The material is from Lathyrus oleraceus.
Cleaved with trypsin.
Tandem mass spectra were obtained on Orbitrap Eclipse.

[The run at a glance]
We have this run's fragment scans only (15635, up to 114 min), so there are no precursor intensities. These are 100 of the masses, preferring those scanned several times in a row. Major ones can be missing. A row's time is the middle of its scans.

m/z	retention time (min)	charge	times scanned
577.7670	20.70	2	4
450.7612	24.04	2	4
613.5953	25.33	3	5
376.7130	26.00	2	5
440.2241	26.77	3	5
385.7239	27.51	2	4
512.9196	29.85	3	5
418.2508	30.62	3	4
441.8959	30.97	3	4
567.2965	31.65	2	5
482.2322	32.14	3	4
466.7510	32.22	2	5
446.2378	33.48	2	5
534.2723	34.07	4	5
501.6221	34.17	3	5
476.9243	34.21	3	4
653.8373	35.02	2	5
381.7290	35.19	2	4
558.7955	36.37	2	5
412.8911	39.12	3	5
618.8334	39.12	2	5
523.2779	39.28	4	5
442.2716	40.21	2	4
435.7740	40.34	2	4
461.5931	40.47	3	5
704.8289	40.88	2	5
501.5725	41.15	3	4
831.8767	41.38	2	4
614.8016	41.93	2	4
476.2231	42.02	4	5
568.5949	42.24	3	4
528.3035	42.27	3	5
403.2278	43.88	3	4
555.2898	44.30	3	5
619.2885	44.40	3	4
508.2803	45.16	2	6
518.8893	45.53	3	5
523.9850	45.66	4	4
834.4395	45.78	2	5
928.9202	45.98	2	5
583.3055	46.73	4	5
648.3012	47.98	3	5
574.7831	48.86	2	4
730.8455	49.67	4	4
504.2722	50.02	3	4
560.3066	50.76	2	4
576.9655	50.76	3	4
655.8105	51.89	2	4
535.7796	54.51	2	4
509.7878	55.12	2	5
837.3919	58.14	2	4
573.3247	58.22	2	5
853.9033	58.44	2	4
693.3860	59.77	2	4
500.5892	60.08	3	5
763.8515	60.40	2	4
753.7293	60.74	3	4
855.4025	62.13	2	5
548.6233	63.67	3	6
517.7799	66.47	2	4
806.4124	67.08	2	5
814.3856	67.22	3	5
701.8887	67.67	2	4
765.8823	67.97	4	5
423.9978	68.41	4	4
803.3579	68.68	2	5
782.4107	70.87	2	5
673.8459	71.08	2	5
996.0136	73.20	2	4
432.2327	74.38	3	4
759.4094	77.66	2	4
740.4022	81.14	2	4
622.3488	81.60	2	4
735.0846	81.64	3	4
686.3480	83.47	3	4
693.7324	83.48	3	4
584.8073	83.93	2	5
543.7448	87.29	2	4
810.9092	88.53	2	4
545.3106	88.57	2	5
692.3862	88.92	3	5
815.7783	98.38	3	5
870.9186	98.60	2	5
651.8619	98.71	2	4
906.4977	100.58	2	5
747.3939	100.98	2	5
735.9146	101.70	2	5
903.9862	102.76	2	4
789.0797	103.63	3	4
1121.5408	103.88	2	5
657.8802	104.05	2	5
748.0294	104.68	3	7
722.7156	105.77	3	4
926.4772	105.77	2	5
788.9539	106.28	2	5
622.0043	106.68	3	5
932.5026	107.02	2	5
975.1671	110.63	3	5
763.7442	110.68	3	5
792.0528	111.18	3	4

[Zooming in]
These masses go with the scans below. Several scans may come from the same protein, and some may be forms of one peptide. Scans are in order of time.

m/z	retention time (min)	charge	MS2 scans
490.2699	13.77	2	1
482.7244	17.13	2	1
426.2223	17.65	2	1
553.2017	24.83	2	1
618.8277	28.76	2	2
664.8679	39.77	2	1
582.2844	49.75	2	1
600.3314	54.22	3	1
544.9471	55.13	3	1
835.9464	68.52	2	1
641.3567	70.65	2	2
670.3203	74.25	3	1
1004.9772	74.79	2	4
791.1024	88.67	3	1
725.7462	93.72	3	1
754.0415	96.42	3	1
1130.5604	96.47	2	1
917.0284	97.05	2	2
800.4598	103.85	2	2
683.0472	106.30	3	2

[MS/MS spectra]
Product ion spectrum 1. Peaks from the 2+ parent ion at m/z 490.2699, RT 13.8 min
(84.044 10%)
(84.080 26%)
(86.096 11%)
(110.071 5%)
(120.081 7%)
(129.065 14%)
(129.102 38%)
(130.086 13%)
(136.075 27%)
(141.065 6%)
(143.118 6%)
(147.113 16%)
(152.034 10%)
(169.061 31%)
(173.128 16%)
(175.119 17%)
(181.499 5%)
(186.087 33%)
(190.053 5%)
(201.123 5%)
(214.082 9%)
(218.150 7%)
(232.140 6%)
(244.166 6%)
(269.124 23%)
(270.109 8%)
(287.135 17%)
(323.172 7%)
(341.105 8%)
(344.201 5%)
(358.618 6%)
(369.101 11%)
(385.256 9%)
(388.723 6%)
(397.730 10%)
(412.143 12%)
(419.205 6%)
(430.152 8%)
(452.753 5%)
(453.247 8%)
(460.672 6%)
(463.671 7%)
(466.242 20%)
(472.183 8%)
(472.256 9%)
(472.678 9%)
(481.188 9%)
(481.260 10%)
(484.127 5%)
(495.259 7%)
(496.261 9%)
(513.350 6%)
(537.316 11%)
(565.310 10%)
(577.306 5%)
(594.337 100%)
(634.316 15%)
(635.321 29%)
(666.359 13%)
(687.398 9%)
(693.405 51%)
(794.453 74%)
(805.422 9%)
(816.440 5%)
Annotation:
147.11: y1 +K
537.32: y4 +SFR
594.34: y5 +G
693.41: y6 +V
794.45: y7 +T
397.73: y7++
186.09: b2 +GQ
287.14: b3 +T
129.10: y1-H2O
130.09: y1-NH3
577.31: y5-NH3
388.72: y7-H2O++
452.75: y8-H2O++
453.25: y8-NH3++
169.06: b2-NH3
269.12: b3-H2O
270.11: b3-NH3
481.26: p-H2O++
173.13: TV-CO internal
201.12: TV internal
84.04: imm(Q-NH3)
84.08: imm(K-NH3)
120.08: imm(F)
Proposed peptides: {"GQTVGSFRK": "near certain"}
From: Protoporphyrinogen oxidase (KIW84_064321, A0A9D5A5Z7)

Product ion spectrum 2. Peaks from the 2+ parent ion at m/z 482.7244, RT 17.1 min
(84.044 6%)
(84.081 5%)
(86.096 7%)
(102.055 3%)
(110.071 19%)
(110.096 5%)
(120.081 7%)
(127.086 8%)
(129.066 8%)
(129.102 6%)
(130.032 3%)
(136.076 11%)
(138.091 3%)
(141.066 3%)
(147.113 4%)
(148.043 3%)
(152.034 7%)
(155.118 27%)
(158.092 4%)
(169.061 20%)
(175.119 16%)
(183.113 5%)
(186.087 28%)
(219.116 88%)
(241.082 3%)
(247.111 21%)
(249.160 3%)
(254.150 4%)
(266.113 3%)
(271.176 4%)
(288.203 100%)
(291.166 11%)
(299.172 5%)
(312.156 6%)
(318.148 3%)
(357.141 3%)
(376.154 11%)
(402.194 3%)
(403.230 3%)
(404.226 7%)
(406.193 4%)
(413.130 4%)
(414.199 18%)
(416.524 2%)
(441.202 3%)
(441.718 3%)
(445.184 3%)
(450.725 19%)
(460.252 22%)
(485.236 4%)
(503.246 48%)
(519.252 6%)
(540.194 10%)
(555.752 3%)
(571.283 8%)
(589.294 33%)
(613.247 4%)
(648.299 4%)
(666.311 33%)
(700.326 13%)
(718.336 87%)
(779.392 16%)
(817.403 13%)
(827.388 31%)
Annotation:
175.12: y1 +R
288.20: y2 +L
403.23: y3 +D
460.25: y4 +G
589.29: y5 +E
718.34: y6 +E
817.40: y7 +V
247.11: b2 +M[Oxidation]V
376.15: b3 +E
158.09: y1-NH3
271.18: y2-NH3
571.28: y5-H2O
700.33: y6-H2O
183.11: b2-CH4SO
312.16: b3-CH4SO
613.25: b6-CH4SO
219.12: a2
450.73: p-CH4SO++
84.04: imm(E-H2O)
86.10: imm(L/I)
102.06: imm(E)
Proposed peptides: {"M[Oxidation]VEEGDLR": "near certain"}
From: Geranylgeranyl diphosphate reductase, chloroplastic (KIW84_041657, A0A9D4XD85)
Likely co-fragmented peptide: GQIYPDGSK (2+), giving y1 147.11, b2 186.09, y3 291.17, b3 299.17, y4 406.19, y5 503.25, y6 666.31, y7 779.39

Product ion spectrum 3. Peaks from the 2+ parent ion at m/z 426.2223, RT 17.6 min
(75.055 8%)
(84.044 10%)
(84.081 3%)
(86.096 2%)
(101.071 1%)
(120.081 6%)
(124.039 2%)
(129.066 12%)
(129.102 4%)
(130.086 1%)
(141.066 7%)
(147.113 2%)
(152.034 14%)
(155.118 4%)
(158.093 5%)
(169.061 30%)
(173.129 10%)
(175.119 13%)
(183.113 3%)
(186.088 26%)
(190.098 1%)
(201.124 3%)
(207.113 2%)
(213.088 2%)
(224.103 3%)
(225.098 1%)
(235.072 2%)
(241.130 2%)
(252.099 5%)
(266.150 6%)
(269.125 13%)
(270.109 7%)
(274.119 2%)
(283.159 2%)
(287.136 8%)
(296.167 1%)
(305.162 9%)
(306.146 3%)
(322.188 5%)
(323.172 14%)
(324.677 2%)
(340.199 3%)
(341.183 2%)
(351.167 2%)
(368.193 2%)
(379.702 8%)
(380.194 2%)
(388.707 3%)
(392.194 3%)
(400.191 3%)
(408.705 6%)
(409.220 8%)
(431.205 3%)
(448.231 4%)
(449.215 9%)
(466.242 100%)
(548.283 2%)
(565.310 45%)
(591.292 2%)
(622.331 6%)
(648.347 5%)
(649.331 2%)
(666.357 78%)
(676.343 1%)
Compared with scan 1, this peptide measures about 128.10 Da lighter. Shared peaks include that scan's b2 and b3. Shifted by that mass: that scan's y4 to 409.22 (y3 here), y5 to 466.24 (y4 here), y6 to 565.31 (y5 here), y7 to 666.36 (y6 here).
Annotation:
175.12: y1 +R
322.19: y2 +F
409.22: y3 +S
466.24: y4 +G
565.31: y5 +V
283.16: y5++
666.36: y6 +T
186.09: b2 +GQ
287.14: b3 +T
305.16: y2-NH3
392.19: y3-NH3
448.23: y4-H2O
449.22: y4-NH3
548.28: y5-NH3
648.35: y6-H2O
649.33: y6-NH3
324.68: y6-H2O++
388.71: y7-H2O++
169.06: b2-NH3
269.13: b3-H2O
270.11: b3-NH3
368.19: b4-H2O
158.09: a2
173.13: TV-CO internal
183.11: TV-H2O internal
201.12: TV internal
84.04: imm(Q-NH3)
101.07: imm(Q)
120.08: imm(F)
Proposed peptides: {"GQTVGSFR": "near certain"}
From: Protoporphyrinogen oxidase (KIW84_064321, A0A9D5A5Z7)

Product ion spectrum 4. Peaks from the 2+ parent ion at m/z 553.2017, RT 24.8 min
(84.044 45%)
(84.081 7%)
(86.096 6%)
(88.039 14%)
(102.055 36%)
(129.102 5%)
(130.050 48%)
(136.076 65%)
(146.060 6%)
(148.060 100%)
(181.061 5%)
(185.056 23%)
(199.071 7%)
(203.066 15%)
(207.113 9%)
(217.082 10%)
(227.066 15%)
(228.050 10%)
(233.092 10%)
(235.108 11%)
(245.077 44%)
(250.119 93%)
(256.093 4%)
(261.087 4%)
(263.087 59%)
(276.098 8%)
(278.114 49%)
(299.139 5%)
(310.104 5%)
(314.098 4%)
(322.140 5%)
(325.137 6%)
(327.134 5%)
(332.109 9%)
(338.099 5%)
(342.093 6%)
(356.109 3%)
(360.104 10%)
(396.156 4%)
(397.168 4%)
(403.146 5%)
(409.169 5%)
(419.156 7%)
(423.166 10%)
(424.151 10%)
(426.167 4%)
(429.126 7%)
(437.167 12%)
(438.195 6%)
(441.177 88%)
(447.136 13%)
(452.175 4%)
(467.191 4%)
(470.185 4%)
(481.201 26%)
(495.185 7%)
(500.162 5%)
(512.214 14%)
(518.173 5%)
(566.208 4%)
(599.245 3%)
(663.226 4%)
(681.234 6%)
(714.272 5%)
Annotation:
148.06: y1 +E
263.09: y2 +D
278.11: b2 +NY
441.18: b3 +Y
512.21: b4 +A
599.25: b5 +S
714.27: b6 +D
130.05: y1-H2O
245.08: y2-H2O
261.09: b2-NH3
423.17: b3-H2O
424.15: b3-NH3
495.19: b4-NH3
250.12: a2
185.06: SD-H2O internal
203.07: SD internal
207.11: YA-CO internal
235.11: YA internal
299.14: YY-CO internal
314.10: SDE-H2O internal
322.14: YAS internal
327.13: YY internal
332.11: SDE internal
342.09: DED-H2O internal
360.10: DED internal
403.15: ASDE internal
437.17: YASD internal
447.14: SDED internal
84.04: imm(E-H2O)
88.04: imm(D)
102.06: imm(E)
136.08: imm(Y)
Proposed peptides: {"NYYASDEDE": "near certain"}
From: Uncharacterized protein (KIW84_061211, A0A9D5A426)

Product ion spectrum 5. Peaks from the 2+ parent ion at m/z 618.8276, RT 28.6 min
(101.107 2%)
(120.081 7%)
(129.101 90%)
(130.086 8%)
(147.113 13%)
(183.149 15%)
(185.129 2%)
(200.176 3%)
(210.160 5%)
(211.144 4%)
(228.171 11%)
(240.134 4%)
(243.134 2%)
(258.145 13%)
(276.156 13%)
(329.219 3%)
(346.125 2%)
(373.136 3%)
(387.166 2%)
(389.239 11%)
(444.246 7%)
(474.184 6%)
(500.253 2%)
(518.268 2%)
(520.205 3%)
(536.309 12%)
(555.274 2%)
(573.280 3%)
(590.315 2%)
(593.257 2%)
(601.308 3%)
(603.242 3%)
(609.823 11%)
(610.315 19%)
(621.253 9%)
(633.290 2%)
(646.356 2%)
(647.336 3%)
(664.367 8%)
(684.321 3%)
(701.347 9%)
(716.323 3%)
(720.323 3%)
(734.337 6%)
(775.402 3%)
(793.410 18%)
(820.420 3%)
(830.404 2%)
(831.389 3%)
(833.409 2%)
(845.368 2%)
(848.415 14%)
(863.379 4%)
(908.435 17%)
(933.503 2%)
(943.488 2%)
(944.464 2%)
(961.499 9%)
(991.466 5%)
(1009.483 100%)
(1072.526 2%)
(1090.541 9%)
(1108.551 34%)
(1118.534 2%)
Annotation:
147.11: y1 +K
276.16: y2 +E
389.24: y3 +L
536.31: y4 +F
664.37: y5 +Q
793.41: y6 +E
908.44: y7 +D
1009.48: y8 +T
1108.55: y9 +V
228.17: b2 +KV
329.22: b3 +T
444.25: b4 +D
701.35: b6 +EQ
848.42: b7 +F
961.50: b8 +L
1090.54: b9 +E
129.10: y1-H2O
130.09: y1-NH3
258.15: y2-H2O
646.36: y5-H2O
647.34: y5-NH3
775.40: y6-H2O
991.47: y8-H2O
210.16: b2-H2O
211.14: b2-NH3
555.27: b5-H2O
684.32: b6-NH3
830.40: b7-H2O
831.39: b7-NH3
943.49: b8-H2O
944.46: b8-NH3
1072.53: b9-H2O
101.11: a1
200.18: a2
820.42: a7
933.50: a8
609.82: p-H2O++
610.32: p-NH3++
243.13: LE internal
346.13: TDE internal
373.14: DEQ internal
474.18: TDEQ internal
520.21: DEQF internal
120.08: imm(F)
Proposed peptides: {"KVTDEQFLEK": "near certain"}
From: Uncharacterized protein (KIW84_061211, A0A9D5A426)

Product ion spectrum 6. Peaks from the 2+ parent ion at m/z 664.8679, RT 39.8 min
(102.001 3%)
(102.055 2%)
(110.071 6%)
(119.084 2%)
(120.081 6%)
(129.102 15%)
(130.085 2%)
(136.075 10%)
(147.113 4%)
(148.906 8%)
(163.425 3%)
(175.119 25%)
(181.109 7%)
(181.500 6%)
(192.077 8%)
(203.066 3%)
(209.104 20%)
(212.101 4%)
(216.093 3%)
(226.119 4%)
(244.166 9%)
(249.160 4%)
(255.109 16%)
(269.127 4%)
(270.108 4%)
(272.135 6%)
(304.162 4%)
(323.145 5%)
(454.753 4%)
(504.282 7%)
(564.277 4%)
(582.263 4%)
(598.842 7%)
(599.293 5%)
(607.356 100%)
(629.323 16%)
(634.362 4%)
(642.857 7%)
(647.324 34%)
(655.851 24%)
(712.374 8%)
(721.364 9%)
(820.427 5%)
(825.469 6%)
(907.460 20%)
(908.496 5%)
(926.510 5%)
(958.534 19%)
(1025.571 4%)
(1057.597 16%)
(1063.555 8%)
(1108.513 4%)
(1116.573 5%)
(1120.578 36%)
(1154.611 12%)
Annotation:
175.12: y1 +R
304.16: y2 +E
504.28: y4 +TV
958.53: y9
1057.60: y10 +V
607.36: y11++ +R
272.14: b2 +DR
599.29: b6
712.37: b7 +I
825.47: b8 +I
926.51: b9 +T
1025.57: b10 +V
1154.61: b11 +E
598.84: y11-NH3++
255.11: b2-NH3
582.26: b6-NH3
908.50: b9-H2O
454.75: b9-H2O++
655.85: p-H2O++
102.06: imm(E)
Proposed peptides: {"DRVGGNIITVER": "near certain"}
From: Protoporphyrinogen oxidase (KIW84_064321, A0A9D5A5Z7)

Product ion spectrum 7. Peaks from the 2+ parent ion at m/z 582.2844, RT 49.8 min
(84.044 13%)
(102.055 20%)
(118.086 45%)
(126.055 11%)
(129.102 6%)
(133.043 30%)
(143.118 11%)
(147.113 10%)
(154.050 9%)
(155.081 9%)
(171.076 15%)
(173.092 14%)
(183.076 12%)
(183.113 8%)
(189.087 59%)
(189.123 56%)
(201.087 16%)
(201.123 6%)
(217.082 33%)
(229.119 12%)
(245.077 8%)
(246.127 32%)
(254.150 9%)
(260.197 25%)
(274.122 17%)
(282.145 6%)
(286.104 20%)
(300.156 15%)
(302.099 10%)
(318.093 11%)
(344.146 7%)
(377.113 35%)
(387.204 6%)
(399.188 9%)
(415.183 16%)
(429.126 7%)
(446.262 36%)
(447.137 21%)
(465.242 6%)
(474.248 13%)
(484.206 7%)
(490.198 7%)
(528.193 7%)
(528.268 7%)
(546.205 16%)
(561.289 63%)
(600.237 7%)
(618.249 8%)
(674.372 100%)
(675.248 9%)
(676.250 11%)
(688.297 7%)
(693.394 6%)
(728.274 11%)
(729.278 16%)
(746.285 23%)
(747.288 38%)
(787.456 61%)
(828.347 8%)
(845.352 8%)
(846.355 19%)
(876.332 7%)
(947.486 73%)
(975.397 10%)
Annotation:
147.11: y1 +K
260.20: y2 +L
446.26: y4 +GE
561.29: y5 +D
674.37: y6 +I
787.46: y7 +L
947.49: y8 +C[Carbamidomethyl]
474.25: y8++
217.08: b2 +SE
377.11: b3 +C[Carbamidomethyl]
490.20: b4 +L
129.10: y1-H2O
465.24: y8-H2O++
189.09: a2
201.12: ID-CO internal
229.12: ID internal
246.13: C[Carbamidomethyl]L-CO internal
274.12: C[Carbamidomethyl]L internal
282.15: GEL-H2O internal
300.16: GEL internal
302.10: DGE internal
387.20: C[Carbamidomethyl]LI internal
415.18: IDGE internal
84.04: imm(E-H2O)
102.06: imm(E)
133.04: imm(C(cam))
Proposed peptides: {"SEC[Carbamidomethyl]LIDGELK": "near certain"}
From: Protoporphyrinogen oxidase (KIW84_064321, A0A9D5A5Z7)

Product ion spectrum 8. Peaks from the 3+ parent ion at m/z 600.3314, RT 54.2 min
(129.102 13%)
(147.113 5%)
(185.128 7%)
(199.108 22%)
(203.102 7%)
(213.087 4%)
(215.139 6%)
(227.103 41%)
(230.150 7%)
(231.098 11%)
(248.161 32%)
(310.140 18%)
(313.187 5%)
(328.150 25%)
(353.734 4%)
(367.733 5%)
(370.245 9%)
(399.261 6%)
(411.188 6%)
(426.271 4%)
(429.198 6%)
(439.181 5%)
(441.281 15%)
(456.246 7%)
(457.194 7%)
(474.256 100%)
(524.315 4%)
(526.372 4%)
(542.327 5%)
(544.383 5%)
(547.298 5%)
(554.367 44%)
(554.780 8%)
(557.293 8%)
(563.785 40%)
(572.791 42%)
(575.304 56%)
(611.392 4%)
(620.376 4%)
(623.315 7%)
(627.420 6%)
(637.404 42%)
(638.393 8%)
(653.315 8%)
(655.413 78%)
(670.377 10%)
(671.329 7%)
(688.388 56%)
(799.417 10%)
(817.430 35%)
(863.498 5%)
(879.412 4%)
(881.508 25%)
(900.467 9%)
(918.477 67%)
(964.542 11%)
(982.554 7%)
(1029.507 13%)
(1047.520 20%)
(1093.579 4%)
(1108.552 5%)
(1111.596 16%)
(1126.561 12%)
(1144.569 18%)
Annotation:
147.11: y1 +K
248.16: y2 +T
474.26: y4 +PE
575.30: y5 +T
688.39: y6 +L
817.43: y7 +E
918.48: y8 +T
1047.52: y9 +E
1144.57: y10 +P
572.79: y10++
623.32: y11++ +T
370.25: b3 +KQL
441.28: b4 +A
554.37: b5 +L
655.41: b6 +T
881.51: b8 +PE
982.55: b9 +T
1111.60: b10 +E
129.10: y1-H2O
230.15: y2-H2O
456.25: y4-H2O
557.29: y5-H2O
670.38: y6-H2O
799.42: y7-H2O
900.47: y8-H2O
1029.51: y9-H2O
1126.56: y10-H2O
563.79: y10-H2O++
637.40: b6-H2O
638.39: b6-NH3
367.73: b7-H2O++
863.50: b8-H2O
964.54: b9-H2O
1093.58: b10-H2O
547.30: b10-H2O++
526.37: a5
627.42: a6
185.13: LA internal
199.11: TP internal
203.10: ET-CO internal
213.09: ET-H2O internal
215.14: LT internal
227.10: PE internal
231.10: ET internal
310.14: TPE-H2O internal
313.19: QLA internal
328.15: TPE internal
399.26: LALT internal
426.27: QLAL internal
429.20: TPET internal
457.19: PETE internal
671.33: PETELT internal
Proposed peptides: {"KQLALTPETELTPETK": "near certain"}
From: Acyl carrier protein (KIW84_071016, A0A9D4ZVC3)

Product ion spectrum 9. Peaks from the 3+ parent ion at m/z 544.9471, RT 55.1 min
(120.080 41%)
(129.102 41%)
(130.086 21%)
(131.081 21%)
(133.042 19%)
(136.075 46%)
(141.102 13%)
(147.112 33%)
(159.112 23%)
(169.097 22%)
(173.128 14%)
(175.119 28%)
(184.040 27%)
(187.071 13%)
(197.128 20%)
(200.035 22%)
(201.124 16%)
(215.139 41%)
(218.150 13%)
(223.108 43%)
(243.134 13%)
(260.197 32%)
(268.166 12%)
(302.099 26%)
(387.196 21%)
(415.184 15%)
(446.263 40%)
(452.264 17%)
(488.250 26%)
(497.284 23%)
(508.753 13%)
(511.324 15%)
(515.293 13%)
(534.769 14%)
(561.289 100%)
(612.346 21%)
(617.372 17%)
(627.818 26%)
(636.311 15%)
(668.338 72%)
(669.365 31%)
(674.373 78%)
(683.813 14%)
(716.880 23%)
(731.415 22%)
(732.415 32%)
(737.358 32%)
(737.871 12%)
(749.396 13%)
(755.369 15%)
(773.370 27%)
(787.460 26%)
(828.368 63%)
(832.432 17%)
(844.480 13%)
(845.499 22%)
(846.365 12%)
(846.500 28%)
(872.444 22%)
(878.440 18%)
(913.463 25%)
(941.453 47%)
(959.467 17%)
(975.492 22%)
Against scan 7, this peptide measures about 469.27 Da heavier. The peaks in common include scan 7's y1, y2, y4, y5, y6 and y7. Shifted by that mass: scan 7's b4 to 959.47 (b8 here).
Annotation:
147.11: y1 +K
260.20: y2 +L
446.26: y4 +GE
561.29: y5 +D
674.37: y6 +I
787.46: y7 +L
716.88: y12++
959.47: b8
129.10: y1-H2O
130.09: y1-NH3
452.26: b4-H2O
668.34: b6-H2O
828.37: b7-H2O
415.18: b7-NH3++
941.45: b8-H2O
302.10: DGE internal
133.04: imm(C(cam))
Proposed peptides: {"EAIRSEC[Carbamidomethyl]LIDGELK": "near certain"}
From: Protoporphyrinogen oxidase (KIW84_064321, A0A9D5A5Z7)

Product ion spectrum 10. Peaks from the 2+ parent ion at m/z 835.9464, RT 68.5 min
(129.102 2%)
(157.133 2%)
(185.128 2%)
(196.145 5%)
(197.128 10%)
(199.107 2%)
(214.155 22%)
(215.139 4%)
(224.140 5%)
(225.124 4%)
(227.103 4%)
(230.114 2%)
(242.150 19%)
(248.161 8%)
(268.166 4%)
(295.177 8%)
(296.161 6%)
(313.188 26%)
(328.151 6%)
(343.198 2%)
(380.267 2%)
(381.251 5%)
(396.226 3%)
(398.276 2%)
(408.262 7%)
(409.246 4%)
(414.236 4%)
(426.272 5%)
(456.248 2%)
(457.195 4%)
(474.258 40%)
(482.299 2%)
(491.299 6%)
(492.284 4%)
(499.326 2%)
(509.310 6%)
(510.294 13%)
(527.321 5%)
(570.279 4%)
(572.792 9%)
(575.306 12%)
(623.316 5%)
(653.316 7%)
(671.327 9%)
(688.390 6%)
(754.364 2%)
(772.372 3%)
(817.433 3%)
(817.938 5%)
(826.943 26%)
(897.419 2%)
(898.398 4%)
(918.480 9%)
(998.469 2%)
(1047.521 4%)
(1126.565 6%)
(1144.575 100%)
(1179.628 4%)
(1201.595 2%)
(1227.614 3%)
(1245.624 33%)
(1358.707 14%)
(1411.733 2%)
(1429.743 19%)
Relative to scan 8, this peptide measures about 128.09 Da lighter. Shared peaks include that scan's y5, y6, y7, y8, y9, y10, y10++ and y11++. Moved by the same mass: scan 8's b3 to 242.15 (b2 here), b4 to 313.19 (b3 here), b5 to 426.27 (b4 here), b6 to 527.32 (b5 here).
Annotation:
248.16: y2 +TK
474.26: y4 +PE
575.31: y5 +T
688.39: y6 +L
817.43: y7 +E
918.48: y8 +T
1047.52: y9 +E
1144.58: y10 +P
572.79: y10++
1245.62: y11 +T
623.32: y11++
1358.71: y12 +L
1429.74: y13 +A
242.15: b2 +QL
313.19: b3 +A
426.27: b4 +L
527.32: b5 +T
129.10: y1-H2O
456.25: y4-H2O
1126.57: y10-H2O
1227.61: y11-H2O
1411.73: y13-H2O
224.14: b2-H2O
225.12: b2-NH3
295.18: b3-H2O
296.16: b3-NH3
408.26: b4-H2O
409.25: b4-NH3
509.31: b5-H2O
510.29: b5-NH3
1179.63: b11-H2O
214.16: a2
398.28: a4
499.33: a5
826.94: p-H2O++
157.13: LA-CO internal
185.13: LA internal
197.13: LT-H2O internal
199.11: TP internal
215.14: LT internal
227.10: PE internal
328.15: TPE internal
457.20: PETE internal
570.28: PETEL internal
671.33: PETELT internal
Proposed peptides: {"QLALTPETELTPETK": "near certain"}
From: Acyl carrier protein (KIW84_071016, A0A9D4ZVC3)

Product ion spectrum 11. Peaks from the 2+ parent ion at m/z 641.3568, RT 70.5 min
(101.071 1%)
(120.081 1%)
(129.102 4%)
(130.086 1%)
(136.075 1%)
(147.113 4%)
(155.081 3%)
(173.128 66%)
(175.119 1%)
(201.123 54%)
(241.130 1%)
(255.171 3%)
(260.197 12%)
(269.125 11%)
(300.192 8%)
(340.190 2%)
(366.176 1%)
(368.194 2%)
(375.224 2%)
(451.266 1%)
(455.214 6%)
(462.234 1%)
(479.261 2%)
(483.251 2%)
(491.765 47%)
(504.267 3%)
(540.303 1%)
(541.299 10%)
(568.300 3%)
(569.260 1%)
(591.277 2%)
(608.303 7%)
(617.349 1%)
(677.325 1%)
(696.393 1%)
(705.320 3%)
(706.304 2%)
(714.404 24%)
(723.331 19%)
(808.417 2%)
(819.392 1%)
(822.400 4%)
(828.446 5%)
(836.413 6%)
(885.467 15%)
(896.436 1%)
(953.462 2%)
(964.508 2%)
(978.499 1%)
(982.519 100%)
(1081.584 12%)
Annotation:
147.11: y1 +K
260.20: y2 +I
375.22: y3 +D
504.27: y4 +E
617.35: y5 +L
714.40: y6 +P
828.45: y7 +N
885.47: y8 +G
982.52: y9 +P
491.77: y9++
1081.58: y10 +V
541.30: y10++
201.12: b2 +TV
300.19: b3 +V
129.10: y1-H2O
130.09: y1-NH3
696.39: y6-H2O
964.51: y9-H2O
483.25: y9-NH3++
173.13: a2
155.08: PG internal
269.13: PGN internal
366.18: PGNP internal
368.19: VPGN internal
455.21: PLED internal
479.26: PGNPL internal
568.30: PLEDI internal
608.30: PGNPLE internal
Proposed peptides: {"TVVPGNPLEDIK": "near certain"}
From: Geranylgeranyl diphosphate reductase, chloroplastic (KIW84_041657, A0A9D4XD85)

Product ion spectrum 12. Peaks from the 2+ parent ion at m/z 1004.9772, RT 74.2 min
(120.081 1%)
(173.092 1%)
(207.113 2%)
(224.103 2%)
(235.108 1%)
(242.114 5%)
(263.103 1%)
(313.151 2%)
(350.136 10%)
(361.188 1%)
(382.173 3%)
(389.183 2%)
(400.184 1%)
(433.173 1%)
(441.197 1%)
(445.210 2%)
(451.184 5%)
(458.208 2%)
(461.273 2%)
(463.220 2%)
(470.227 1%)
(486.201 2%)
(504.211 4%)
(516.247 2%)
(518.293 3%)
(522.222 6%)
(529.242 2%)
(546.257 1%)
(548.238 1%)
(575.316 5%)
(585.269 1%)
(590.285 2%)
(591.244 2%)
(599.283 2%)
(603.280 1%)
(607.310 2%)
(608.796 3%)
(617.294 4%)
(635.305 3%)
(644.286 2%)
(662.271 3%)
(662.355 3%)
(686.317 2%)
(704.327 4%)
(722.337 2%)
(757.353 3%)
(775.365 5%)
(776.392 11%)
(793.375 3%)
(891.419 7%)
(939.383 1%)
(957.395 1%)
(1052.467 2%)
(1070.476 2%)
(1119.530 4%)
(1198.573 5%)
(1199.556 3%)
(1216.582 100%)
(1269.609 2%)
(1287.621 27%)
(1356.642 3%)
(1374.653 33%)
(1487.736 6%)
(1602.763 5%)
Annotation:
461.27: y5
518.29: y6 +G
575.32: y7 +G
776.39: y9 +NS
891.42: y10 +D
1119.53: y12 +DL
1216.58: y13 +P
608.80: y13++
1287.62: y14 +A
1374.65: y15 +S
1487.74: y16 +L
1602.76: y17 +D
173.09: b2 +AT
522.22: b5 +SFD
635.31: b6 +L
722.34: b7 +S
793.38: b8 +A
1198.57: y13-H2O
1199.56: y13-NH3
1269.61: y14-H2O
1356.64: y15-H2O
242.11: b3-H2O
389.18: b4-H2O
504.21: b5-H2O
617.29: b6-H2O
704.33: b7-H2O
775.37: b8-H2O
607.31: a6
207.11: SF-CO internal
235.11: SF internal
263.10: FD internal
350.14: SFD internal
441.20: PDLD internal
451.18: TSFD internal
463.22: SFDL internal
120.08: imm(F)
Proposed peptides: {"ATSFDLSAPDLDNSGGGGSIK": "near certain"}
From: Protein FATTY ACID EXPORT 2, chloroplastic (KIW84_040727, A0A9D5AQ56)

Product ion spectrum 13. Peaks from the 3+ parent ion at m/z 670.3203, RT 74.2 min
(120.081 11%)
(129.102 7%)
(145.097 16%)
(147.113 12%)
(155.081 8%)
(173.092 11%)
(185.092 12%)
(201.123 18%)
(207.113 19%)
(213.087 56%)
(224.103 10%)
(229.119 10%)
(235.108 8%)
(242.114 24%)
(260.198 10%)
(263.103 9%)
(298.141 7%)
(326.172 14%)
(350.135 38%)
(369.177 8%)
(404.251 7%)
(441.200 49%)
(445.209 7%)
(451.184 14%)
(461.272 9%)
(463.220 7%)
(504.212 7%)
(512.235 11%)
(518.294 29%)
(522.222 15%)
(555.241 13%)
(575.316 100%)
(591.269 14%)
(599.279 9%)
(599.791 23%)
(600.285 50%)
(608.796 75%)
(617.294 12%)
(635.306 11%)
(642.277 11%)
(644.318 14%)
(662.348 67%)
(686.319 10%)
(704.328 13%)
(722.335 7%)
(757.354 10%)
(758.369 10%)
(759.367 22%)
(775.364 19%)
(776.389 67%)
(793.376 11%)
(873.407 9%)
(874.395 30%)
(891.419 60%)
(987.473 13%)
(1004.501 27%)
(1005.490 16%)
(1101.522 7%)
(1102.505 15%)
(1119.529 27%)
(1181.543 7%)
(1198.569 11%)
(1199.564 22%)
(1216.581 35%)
Same neutral mass as scan 12, at another charge and at about the same time. Recurring here: that scan's y5, y6, y7, y9, y10, y12, y13 and y13++.
Annotation:
147.11: y1 +K
260.20: y2 +I
404.25: y4 +GS
461.27: y5 +G
518.29: y6 +G
575.32: y7 +G
662.35: y8 +S
776.39: y9 +N
891.42: y10 +D
1004.50: y11 +L
1119.53: y12 +D
1216.58: y13 +P
608.80: y13++
644.32: y14++ +A
173.09: b2 +AT
522.22: b5 +SFD
635.31: b6 +L
722.34: b7 +S
793.38: b8 +A
129.10: y1-H2O
759.37: y9-NH3
873.41: y10-H2O
874.40: y10-NH3
987.47: y11-NH3
1101.52: y12-H2O
1102.51: y12-NH3
1198.57: y13-H2O
1199.56: y13-NH3
599.79: y13-H2O++
600.29: y13-NH3++
155.08: b2-H2O
242.11: b3-H2O
504.21: b5-H2O
617.29: b6-H2O
704.33: b7-H2O
775.36: b8-H2O
145.10: a2
185.09: PD-CO internal
201.12: LS internal
207.11: SF-CO internal
213.09: PD internal
229.12: DL internal
235.11: SF internal
263.10: FD internal
326.17: PDL internal
350.14: SFD internal
441.20: PDLD internal
451.18: TSFD internal
463.22: SFDL internal
555.24: PDLDN internal
642.28: PDLDNS internal
120.08: imm(F)
Proposed peptides: {"ATSFDLSAPDLDNSGGGGSIK": "near certain"}
From: Protein FATTY ACID EXPORT 2, chloroplastic (KIW84_040727, A0A9D5AQ56)

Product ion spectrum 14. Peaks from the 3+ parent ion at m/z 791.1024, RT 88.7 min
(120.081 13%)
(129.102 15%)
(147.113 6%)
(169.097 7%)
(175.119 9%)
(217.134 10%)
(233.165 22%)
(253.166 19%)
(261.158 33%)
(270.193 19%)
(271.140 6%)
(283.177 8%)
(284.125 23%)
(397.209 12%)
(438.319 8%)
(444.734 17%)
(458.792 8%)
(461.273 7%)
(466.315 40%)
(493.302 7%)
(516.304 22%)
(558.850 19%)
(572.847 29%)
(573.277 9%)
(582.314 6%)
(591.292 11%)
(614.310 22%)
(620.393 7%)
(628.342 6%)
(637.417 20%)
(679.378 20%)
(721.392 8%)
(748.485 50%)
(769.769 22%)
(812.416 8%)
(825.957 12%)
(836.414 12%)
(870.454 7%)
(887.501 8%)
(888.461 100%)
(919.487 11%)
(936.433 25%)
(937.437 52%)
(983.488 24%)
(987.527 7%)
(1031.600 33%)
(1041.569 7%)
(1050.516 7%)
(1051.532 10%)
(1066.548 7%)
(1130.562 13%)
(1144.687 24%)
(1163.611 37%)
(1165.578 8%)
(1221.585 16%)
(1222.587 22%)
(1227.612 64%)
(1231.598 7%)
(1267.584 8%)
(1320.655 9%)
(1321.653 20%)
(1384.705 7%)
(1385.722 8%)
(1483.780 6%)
Annotation:
147.11: y1 +K
261.16: y3 +GG
461.27: y5 +SI
721.39: y7 +LM[Oxidation]
836.41: y8 +D
983.49: y9 +F
1130.56: y10 +F
1227.61: y11 +P
614.31: y11++
812.42: y15++
270.19: b2 +LR
466.32: b4 +PV
620.39: b6 +PG
748.49: b7 +K
458.79: b9++ +PA
1031.60: b10 +D
516.30: b10++
1144.69: b11 +L
572.85: b11++
825.96: b15++
129.10: y1-H2O
919.49: y9-CH4SO
1163.61: y11-CH4SO
253.17: b2-NH3
175.12: b3-H2O++
438.32: a4
769.77: p-CH4SO+++
169.10: PA internal
283.18: PGK internal
284.13: PAD internal
397.21: PADL internal
120.08: imm(F)
Proposed peptides: {"LRPVPGKPADLPFFDLM[Oxidation]SIGGK": "near certain"}
From: Protoporphyrinogen oxidase (KIW84_064321, A0A9D5A5Z7)

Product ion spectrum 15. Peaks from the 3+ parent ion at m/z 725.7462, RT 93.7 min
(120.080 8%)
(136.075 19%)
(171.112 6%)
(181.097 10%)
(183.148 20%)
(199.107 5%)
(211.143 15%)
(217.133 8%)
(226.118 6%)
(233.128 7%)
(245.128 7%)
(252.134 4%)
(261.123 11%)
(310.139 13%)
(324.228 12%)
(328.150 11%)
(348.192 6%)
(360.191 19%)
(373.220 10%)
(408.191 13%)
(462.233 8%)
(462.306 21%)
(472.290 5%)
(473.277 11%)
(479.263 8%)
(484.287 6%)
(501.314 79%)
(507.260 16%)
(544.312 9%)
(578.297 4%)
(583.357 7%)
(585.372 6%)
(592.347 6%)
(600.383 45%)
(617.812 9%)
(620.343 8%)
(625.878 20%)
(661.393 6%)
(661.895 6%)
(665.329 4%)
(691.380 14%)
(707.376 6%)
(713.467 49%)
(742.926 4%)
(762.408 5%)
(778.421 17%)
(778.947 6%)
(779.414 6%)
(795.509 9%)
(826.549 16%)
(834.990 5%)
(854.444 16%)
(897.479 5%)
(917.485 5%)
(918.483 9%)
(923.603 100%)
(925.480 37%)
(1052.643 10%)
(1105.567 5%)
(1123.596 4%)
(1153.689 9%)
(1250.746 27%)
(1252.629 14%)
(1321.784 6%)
Annotation:
501.31: y4
600.38: y5 +V
713.47: y6 +L
826.55: y7 +L
923.60: y8 +P
462.31: y8++
1052.64: y9 +E
1153.69: y10 +T
1250.75: y11 +P
625.88: y11++
1321.78: y12 +A
661.39: y12++
742.93: y13++ +Y
834.99: y15++ +IA
245.13: b2 +FP
408.19: b3 +Y
507.26: b4 +V
620.34: b5 +I
691.38: b6 +A
854.44: b7 +Y
925.48: b8 +A
1252.63: b11 +PTE
484.29: y4-NH3
583.36: y5-NH3
1105.57: b10-H2O
217.13: a2
479.26: a4
592.35: a5
171.11: PT-CO internal
181.10: PT-H2O internal
183.15: PL-CO internal
199.11: PT internal
211.14: PL internal
233.13: PY-CO internal
261.12: PY internal
310.14: PTE-H2O internal
324.23: PLL internal
328.15: PTE internal
348.19: IAY internal
360.19: PYV internal
473.28: PYVI internal
544.31: PYVIA internal
707.38: PYVIAY internal
120.08: imm(F)
136.08: imm(Y)
661.90: y12++ 13C
Proposed peptides: {"FPYVIAYAPTEPLLVPTRK": "near certain"}
From: Protein COFACTOR ASSEMBLY OF COMPLEX C SUBUNIT B ccb3 (KIW84_065106, A0A9D4WDD6)

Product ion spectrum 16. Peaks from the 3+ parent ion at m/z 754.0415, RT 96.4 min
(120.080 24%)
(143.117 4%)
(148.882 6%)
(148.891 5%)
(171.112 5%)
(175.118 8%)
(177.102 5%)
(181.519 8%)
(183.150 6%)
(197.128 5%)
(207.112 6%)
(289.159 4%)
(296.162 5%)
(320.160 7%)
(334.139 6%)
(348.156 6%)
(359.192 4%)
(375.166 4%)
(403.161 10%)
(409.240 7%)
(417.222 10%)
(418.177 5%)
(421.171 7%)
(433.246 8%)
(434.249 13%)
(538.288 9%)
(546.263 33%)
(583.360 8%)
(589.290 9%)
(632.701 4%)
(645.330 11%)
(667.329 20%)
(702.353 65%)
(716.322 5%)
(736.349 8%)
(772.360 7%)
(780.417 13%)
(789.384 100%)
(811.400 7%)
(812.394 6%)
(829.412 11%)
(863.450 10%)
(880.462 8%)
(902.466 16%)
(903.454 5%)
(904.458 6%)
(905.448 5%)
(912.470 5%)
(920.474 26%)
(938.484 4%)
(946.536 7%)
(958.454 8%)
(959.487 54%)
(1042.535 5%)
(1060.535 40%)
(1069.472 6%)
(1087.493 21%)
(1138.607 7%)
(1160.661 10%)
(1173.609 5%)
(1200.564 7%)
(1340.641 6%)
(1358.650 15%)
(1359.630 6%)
Annotation:
175.12: y1 +R
289.16: y2 +N
417.22: y3 +Q
546.26: y4 +E
645.33: y5 +V
702.35: y6 +G
789.38: y7 +S
902.47: y8 +I
959.49: y9 +G
1060.54: y10 +T
1173.61: y11 +I
920.47: y17++
334.14: b3 +EGF
421.17: b4 +S
716.32: b7 +PPT
829.41: b8 +I
958.45: b9 +E
1087.49: b10 +E
1200.56: b11 +I
1358.65: b13 +TG
772.36: y7-NH3
1042.54: y10-H2O
403.16: b4-H2O
811.40: b8-H2O
1069.47: b10-H2O
1340.64: b13-H2O
143.12: GI-CO internal
171.11: GI internal
296.16: PPT internal
359.19: TGIS internal
409.24: PPTI internal
538.29: PPTIE internal
667.33: PPTIEE internal
120.08: imm(F)
Proposed peptides: {"EGFSPPTIEEITGISGVEQNR": "near certain"}
From: Uncharacterized protein (KIW84_063855, A0A9D4WAY4)

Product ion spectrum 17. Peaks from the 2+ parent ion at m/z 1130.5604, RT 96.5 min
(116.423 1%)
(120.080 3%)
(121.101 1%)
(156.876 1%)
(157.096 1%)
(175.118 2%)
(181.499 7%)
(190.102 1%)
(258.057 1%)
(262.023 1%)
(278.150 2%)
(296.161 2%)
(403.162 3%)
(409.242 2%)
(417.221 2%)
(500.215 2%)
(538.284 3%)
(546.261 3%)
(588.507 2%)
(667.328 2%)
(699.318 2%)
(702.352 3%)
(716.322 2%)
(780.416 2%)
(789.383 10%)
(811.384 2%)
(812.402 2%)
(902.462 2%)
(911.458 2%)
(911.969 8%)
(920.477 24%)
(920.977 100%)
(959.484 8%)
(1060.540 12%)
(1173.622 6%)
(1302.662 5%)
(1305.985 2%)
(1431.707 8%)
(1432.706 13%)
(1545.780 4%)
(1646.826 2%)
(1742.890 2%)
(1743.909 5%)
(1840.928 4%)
Same neutral mass as scan 16, at another charge and at about the same time. Shared peaks include scan 16's y4, y6, y7, y8, y9, y10, y11 and y17++.
Annotation:
175.12: y1 +R
417.22: y3 +QN
546.26: y4 +E
702.35: y6 +GV
789.38: y7 +S
902.46: y8 +I
959.48: y9 +G
1060.54: y10 +T
1173.62: y11 +I
1302.66: y12 +E
1431.71: y13 +E
1742.89: y16 +PTI
920.48: y17++ +P
716.32: b7
911.46: y17-H2O++
911.97: y17-NH3++
403.16: b4-H2O
500.22: b5-H2O
278.15: PPT-H2O internal
296.16: PPT internal
409.24: PPTI internal
538.28: PPTIE internal
667.33: PPTIEE internal
120.08: imm(F)
1432.71: y13 13C
Proposed peptides: {"EGFSPPTIEEITGISGVEQNR": "near certain"}
From: Uncharacterized protein (KIW84_063855, A0A9D4WAY4)

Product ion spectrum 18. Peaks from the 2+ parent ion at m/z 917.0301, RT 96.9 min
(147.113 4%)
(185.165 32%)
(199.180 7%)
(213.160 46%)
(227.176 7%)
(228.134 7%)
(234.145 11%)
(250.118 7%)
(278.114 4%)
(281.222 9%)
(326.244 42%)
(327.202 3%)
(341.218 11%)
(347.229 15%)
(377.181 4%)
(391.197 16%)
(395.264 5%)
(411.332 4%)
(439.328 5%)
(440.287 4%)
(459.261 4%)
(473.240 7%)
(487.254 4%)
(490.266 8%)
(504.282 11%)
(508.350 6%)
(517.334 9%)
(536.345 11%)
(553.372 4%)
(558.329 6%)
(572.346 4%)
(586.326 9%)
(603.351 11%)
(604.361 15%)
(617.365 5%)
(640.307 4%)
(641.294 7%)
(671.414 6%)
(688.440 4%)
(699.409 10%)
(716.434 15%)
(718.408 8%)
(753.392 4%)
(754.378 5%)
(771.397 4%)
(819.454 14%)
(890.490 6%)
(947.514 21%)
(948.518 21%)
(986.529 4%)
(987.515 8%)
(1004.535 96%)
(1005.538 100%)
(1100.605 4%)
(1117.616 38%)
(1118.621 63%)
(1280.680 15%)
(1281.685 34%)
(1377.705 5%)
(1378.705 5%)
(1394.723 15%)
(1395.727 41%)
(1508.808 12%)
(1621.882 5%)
Annotation:
147.11: y1 +K
234.15: y2 +S
347.23: y3 +L
517.33: y5 +GI
604.36: y6 +S
718.41: y7 +N
819.45: y8 +T
890.49: y9 +A
947.51: y10 +G
1004.54: y11 +G
1117.62: y12 +I
1280.68: y13 +Y
1394.72: y14 +N
213.16: b2 +VL
326.24: b3 +L
439.33: b4 +L
553.37: b5 +N
716.43: b6 +Y
986.53: y11-H2O
987.52: y11-NH3
1377.71: y14-NH3
536.35: b5-NH3
699.41: b6-NH3
185.17: a2
411.33: a4
688.44: a6
199.18: LL-CO internal
227.18: LL internal
228.13: LN internal
250.12: NY-CO internal
278.11: NY internal
341.22: LLN internal
391.20: LNY internal
504.28: LLNY internal
948.52: y10 13C
1005.54: y11 13C
1378.71: y14-NH3 13C
Proposed peptides: {"VLLLNYIGGATNSGILSK": "near certain"}
From: Protoporphyrinogen oxidase (KIW84_064321, A0A9D5A5Z7)

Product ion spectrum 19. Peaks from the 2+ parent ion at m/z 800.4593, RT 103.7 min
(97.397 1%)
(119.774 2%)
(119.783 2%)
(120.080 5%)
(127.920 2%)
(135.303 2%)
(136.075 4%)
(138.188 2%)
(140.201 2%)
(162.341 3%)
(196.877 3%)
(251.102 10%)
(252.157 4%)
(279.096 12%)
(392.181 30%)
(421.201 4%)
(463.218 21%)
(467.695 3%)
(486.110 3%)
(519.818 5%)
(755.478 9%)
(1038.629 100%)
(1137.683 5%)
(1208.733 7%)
Annotation:
755.48: y7
1038.63: y10 +PSV
519.82: y10++
1208.73: y12 +AV
279.10: b2 +DY
392.18: b3 +L
463.22: b4 +A
251.10: a2
136.08: imm(Y)
Proposed peptides: {"DYLAVPSVPLVSLAR": "very likely"}
From: Ferritin-1, chloroplastic (P19975)

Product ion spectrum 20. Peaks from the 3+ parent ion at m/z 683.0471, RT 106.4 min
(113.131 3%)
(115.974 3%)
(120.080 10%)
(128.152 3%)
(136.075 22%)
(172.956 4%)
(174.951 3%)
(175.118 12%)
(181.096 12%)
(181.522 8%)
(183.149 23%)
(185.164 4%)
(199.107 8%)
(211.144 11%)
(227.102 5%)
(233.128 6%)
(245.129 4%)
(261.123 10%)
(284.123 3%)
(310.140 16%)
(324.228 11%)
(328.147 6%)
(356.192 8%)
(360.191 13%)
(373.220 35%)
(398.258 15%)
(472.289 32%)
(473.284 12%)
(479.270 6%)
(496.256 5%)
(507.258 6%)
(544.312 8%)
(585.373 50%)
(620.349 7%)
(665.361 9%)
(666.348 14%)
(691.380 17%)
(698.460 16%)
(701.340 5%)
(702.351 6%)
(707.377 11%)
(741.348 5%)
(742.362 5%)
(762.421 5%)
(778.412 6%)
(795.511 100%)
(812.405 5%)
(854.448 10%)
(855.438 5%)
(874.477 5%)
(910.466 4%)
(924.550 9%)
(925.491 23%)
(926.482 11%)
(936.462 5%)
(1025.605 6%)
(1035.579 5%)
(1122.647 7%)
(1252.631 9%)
Relative to scan 15, this peptide measures about 128.10 Da lighter. Shared peaks include scan 15's b2, b4, b5, b6, b7, b8 and b11. Shifted by that mass: that scan's y4 to 373.22 (y3 here), y5 to 472.29 (y4 here), y6 to 585.37 (y5 here), y7 to 698.46 (y6 here), y8 to 795.51 (y7 here).
Annotation:
175.12: y1 +R
373.22: y3 +PT
472.29: y4 +V
585.37: y5 +L
698.46: y6 +L
795.51: y7 +P
398.26: y7++
924.55: y8 +E
1025.61: y9 +T
1122.65: y10 +P
245.13: b2 +FP
507.26: b4 +YV
620.35: b5 +I
691.38: b6 +A
854.45: b7 +Y
925.49: b8 +A
1252.63: b11 +PTE
356.19: y3-NH3
762.42: y14-NH3++
181.10: PT-H2O internal
183.15: PL-CO internal
199.11: PT internal
211.14: PL internal
227.10: EP internal
233.13: PY-CO internal
261.12: PY internal
324.23: PLL internal
360.19: PYV internal
544.31: PYVIA internal
707.38: PYVIAY internal
120.08: imm(F)
136.08: imm(Y)
Proposed peptides: {"FPYVIAYAPTEPLLVPTR": "near certain"}
From: Protein COFACTOR ASSEMBLY OF COMPLEX C SUBUNIT B ccb3 (KIW84_065106, A0A9D4WDD6)

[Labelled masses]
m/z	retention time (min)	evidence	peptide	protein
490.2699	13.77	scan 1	GQTVGSFRK	Protoporphyrinogen oxidase (A0A9D5A5Z7)
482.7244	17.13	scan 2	M[Oxidation]VEEGDLR	Geranylgeranyl diphosphate reductase, chloroplastic (A0A9D4XD85)
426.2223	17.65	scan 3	GQTVGSFR	Protoporphyrinogen oxidase (A0A9D5A5Z7)
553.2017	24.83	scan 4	NYYASDEDE	Uncharacterized protein (A0A9D5A426)
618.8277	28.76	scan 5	KVTDEQFLEK	Uncharacterized protein (A0A9D5A426)
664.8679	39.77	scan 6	DRVGGNIITVER	Protoporphyrinogen oxidase (A0A9D5A5Z7)
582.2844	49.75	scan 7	SEC[Carbamidomethyl]LIDGELK	Protoporphyrinogen oxidase (A0A9D5A5Z7)
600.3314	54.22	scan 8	KQLALTPETELTPETK	Acyl carrier protein (A0A9D4ZVC3)
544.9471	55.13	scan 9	EAIRSEC[Carbamidomethyl]LIDGELK	Protoporphyrinogen oxidase (A0A9D5A5Z7)
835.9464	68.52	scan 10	QLALTPETELTPETK	Acyl carrier protein (A0A9D4ZVC3)
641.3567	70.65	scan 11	TVVPGNPLEDIK	Geranylgeranyl diphosphate reductase, chloroplastic (A0A9D4XD85)
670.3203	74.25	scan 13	ATSFDLSAPDLDNSGGGGSIK	Protein FATTY ACID EXPORT 2, chloroplastic (A0A9D5AQ56)
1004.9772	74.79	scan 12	ATSFDLSAPDLDNSGGGGSIK	Protein FATTY ACID EXPORT 2, chloroplastic (A0A9D5AQ56)
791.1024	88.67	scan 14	LRPVPGKPADLPFFDLM[Oxidation]SIGGK	Protoporphyrinogen oxidase (A0A9D5A5Z7)
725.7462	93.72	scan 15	FPYVIAYAPTEPLLVPTRK	Protein COFACTOR ASSEMBLY OF COMPLEX C SUBUNIT B ccb3 (A0A9D4WDD6)
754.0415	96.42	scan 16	EGFSPPTIEEITGISGVEQNR	Uncharacterized protein (A0A9D4WAY4)
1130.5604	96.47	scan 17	EGFSPPTIEEITGISGVEQNR	Uncharacterized protein (A0A9D4WAY4)
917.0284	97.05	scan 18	VLLLNYIGGATNSGILSK	Protoporphyrinogen oxidase (A0A9D5A5Z7)
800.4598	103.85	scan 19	DYLAVPSVPLVSLAR	Ferritin-1, chloroplastic (P19975)
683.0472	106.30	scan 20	FPYVIAYAPTEPLLVPTR	Protein COFACTOR ASSEMBLY OF COMPLEX C SUBUNIT B ccb3 (A0A9D4WDD6)

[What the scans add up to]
- Scans 1, 3, 6, 7, 9, 14 and 18: 7 peptides of Protoporphyrinogen oxidase (KIW84_064321, A0A9D5A5Z7). These scans cover residues 101-112, 160-181, 281-289, 383-396 and 429-446 of its 550 residues.
- Scans 2 and 11: 2 peptides of Geranylgeranyl diphosphate reductase, chloroplastic (KIW84_041657, A0A9D4XD85). These scans cover residues 365-372 and 427-438 of its 462 residues.
- Scans 4 and 5: 2 peptides of Uncharacterized protein (KIW84_061211, A0A9D5A426). These scans cover residues 259-268 and 289-297 of its 297 residues.
- Scans 8 and 10: 2 peptides of Acyl carrier protein (KIW84_071016, A0A9D4ZVC3). These scans cover residues 72-87 of its 141 residues.
- Scans 15 and 20: 2 peptides of Protein COFACTOR ASSEMBLY OF COMPLEX C SUBUNIT B ccb3 (KIW84_065106, A0A9D4WDD6). These scans cover residues 144-162 of its 203 residues.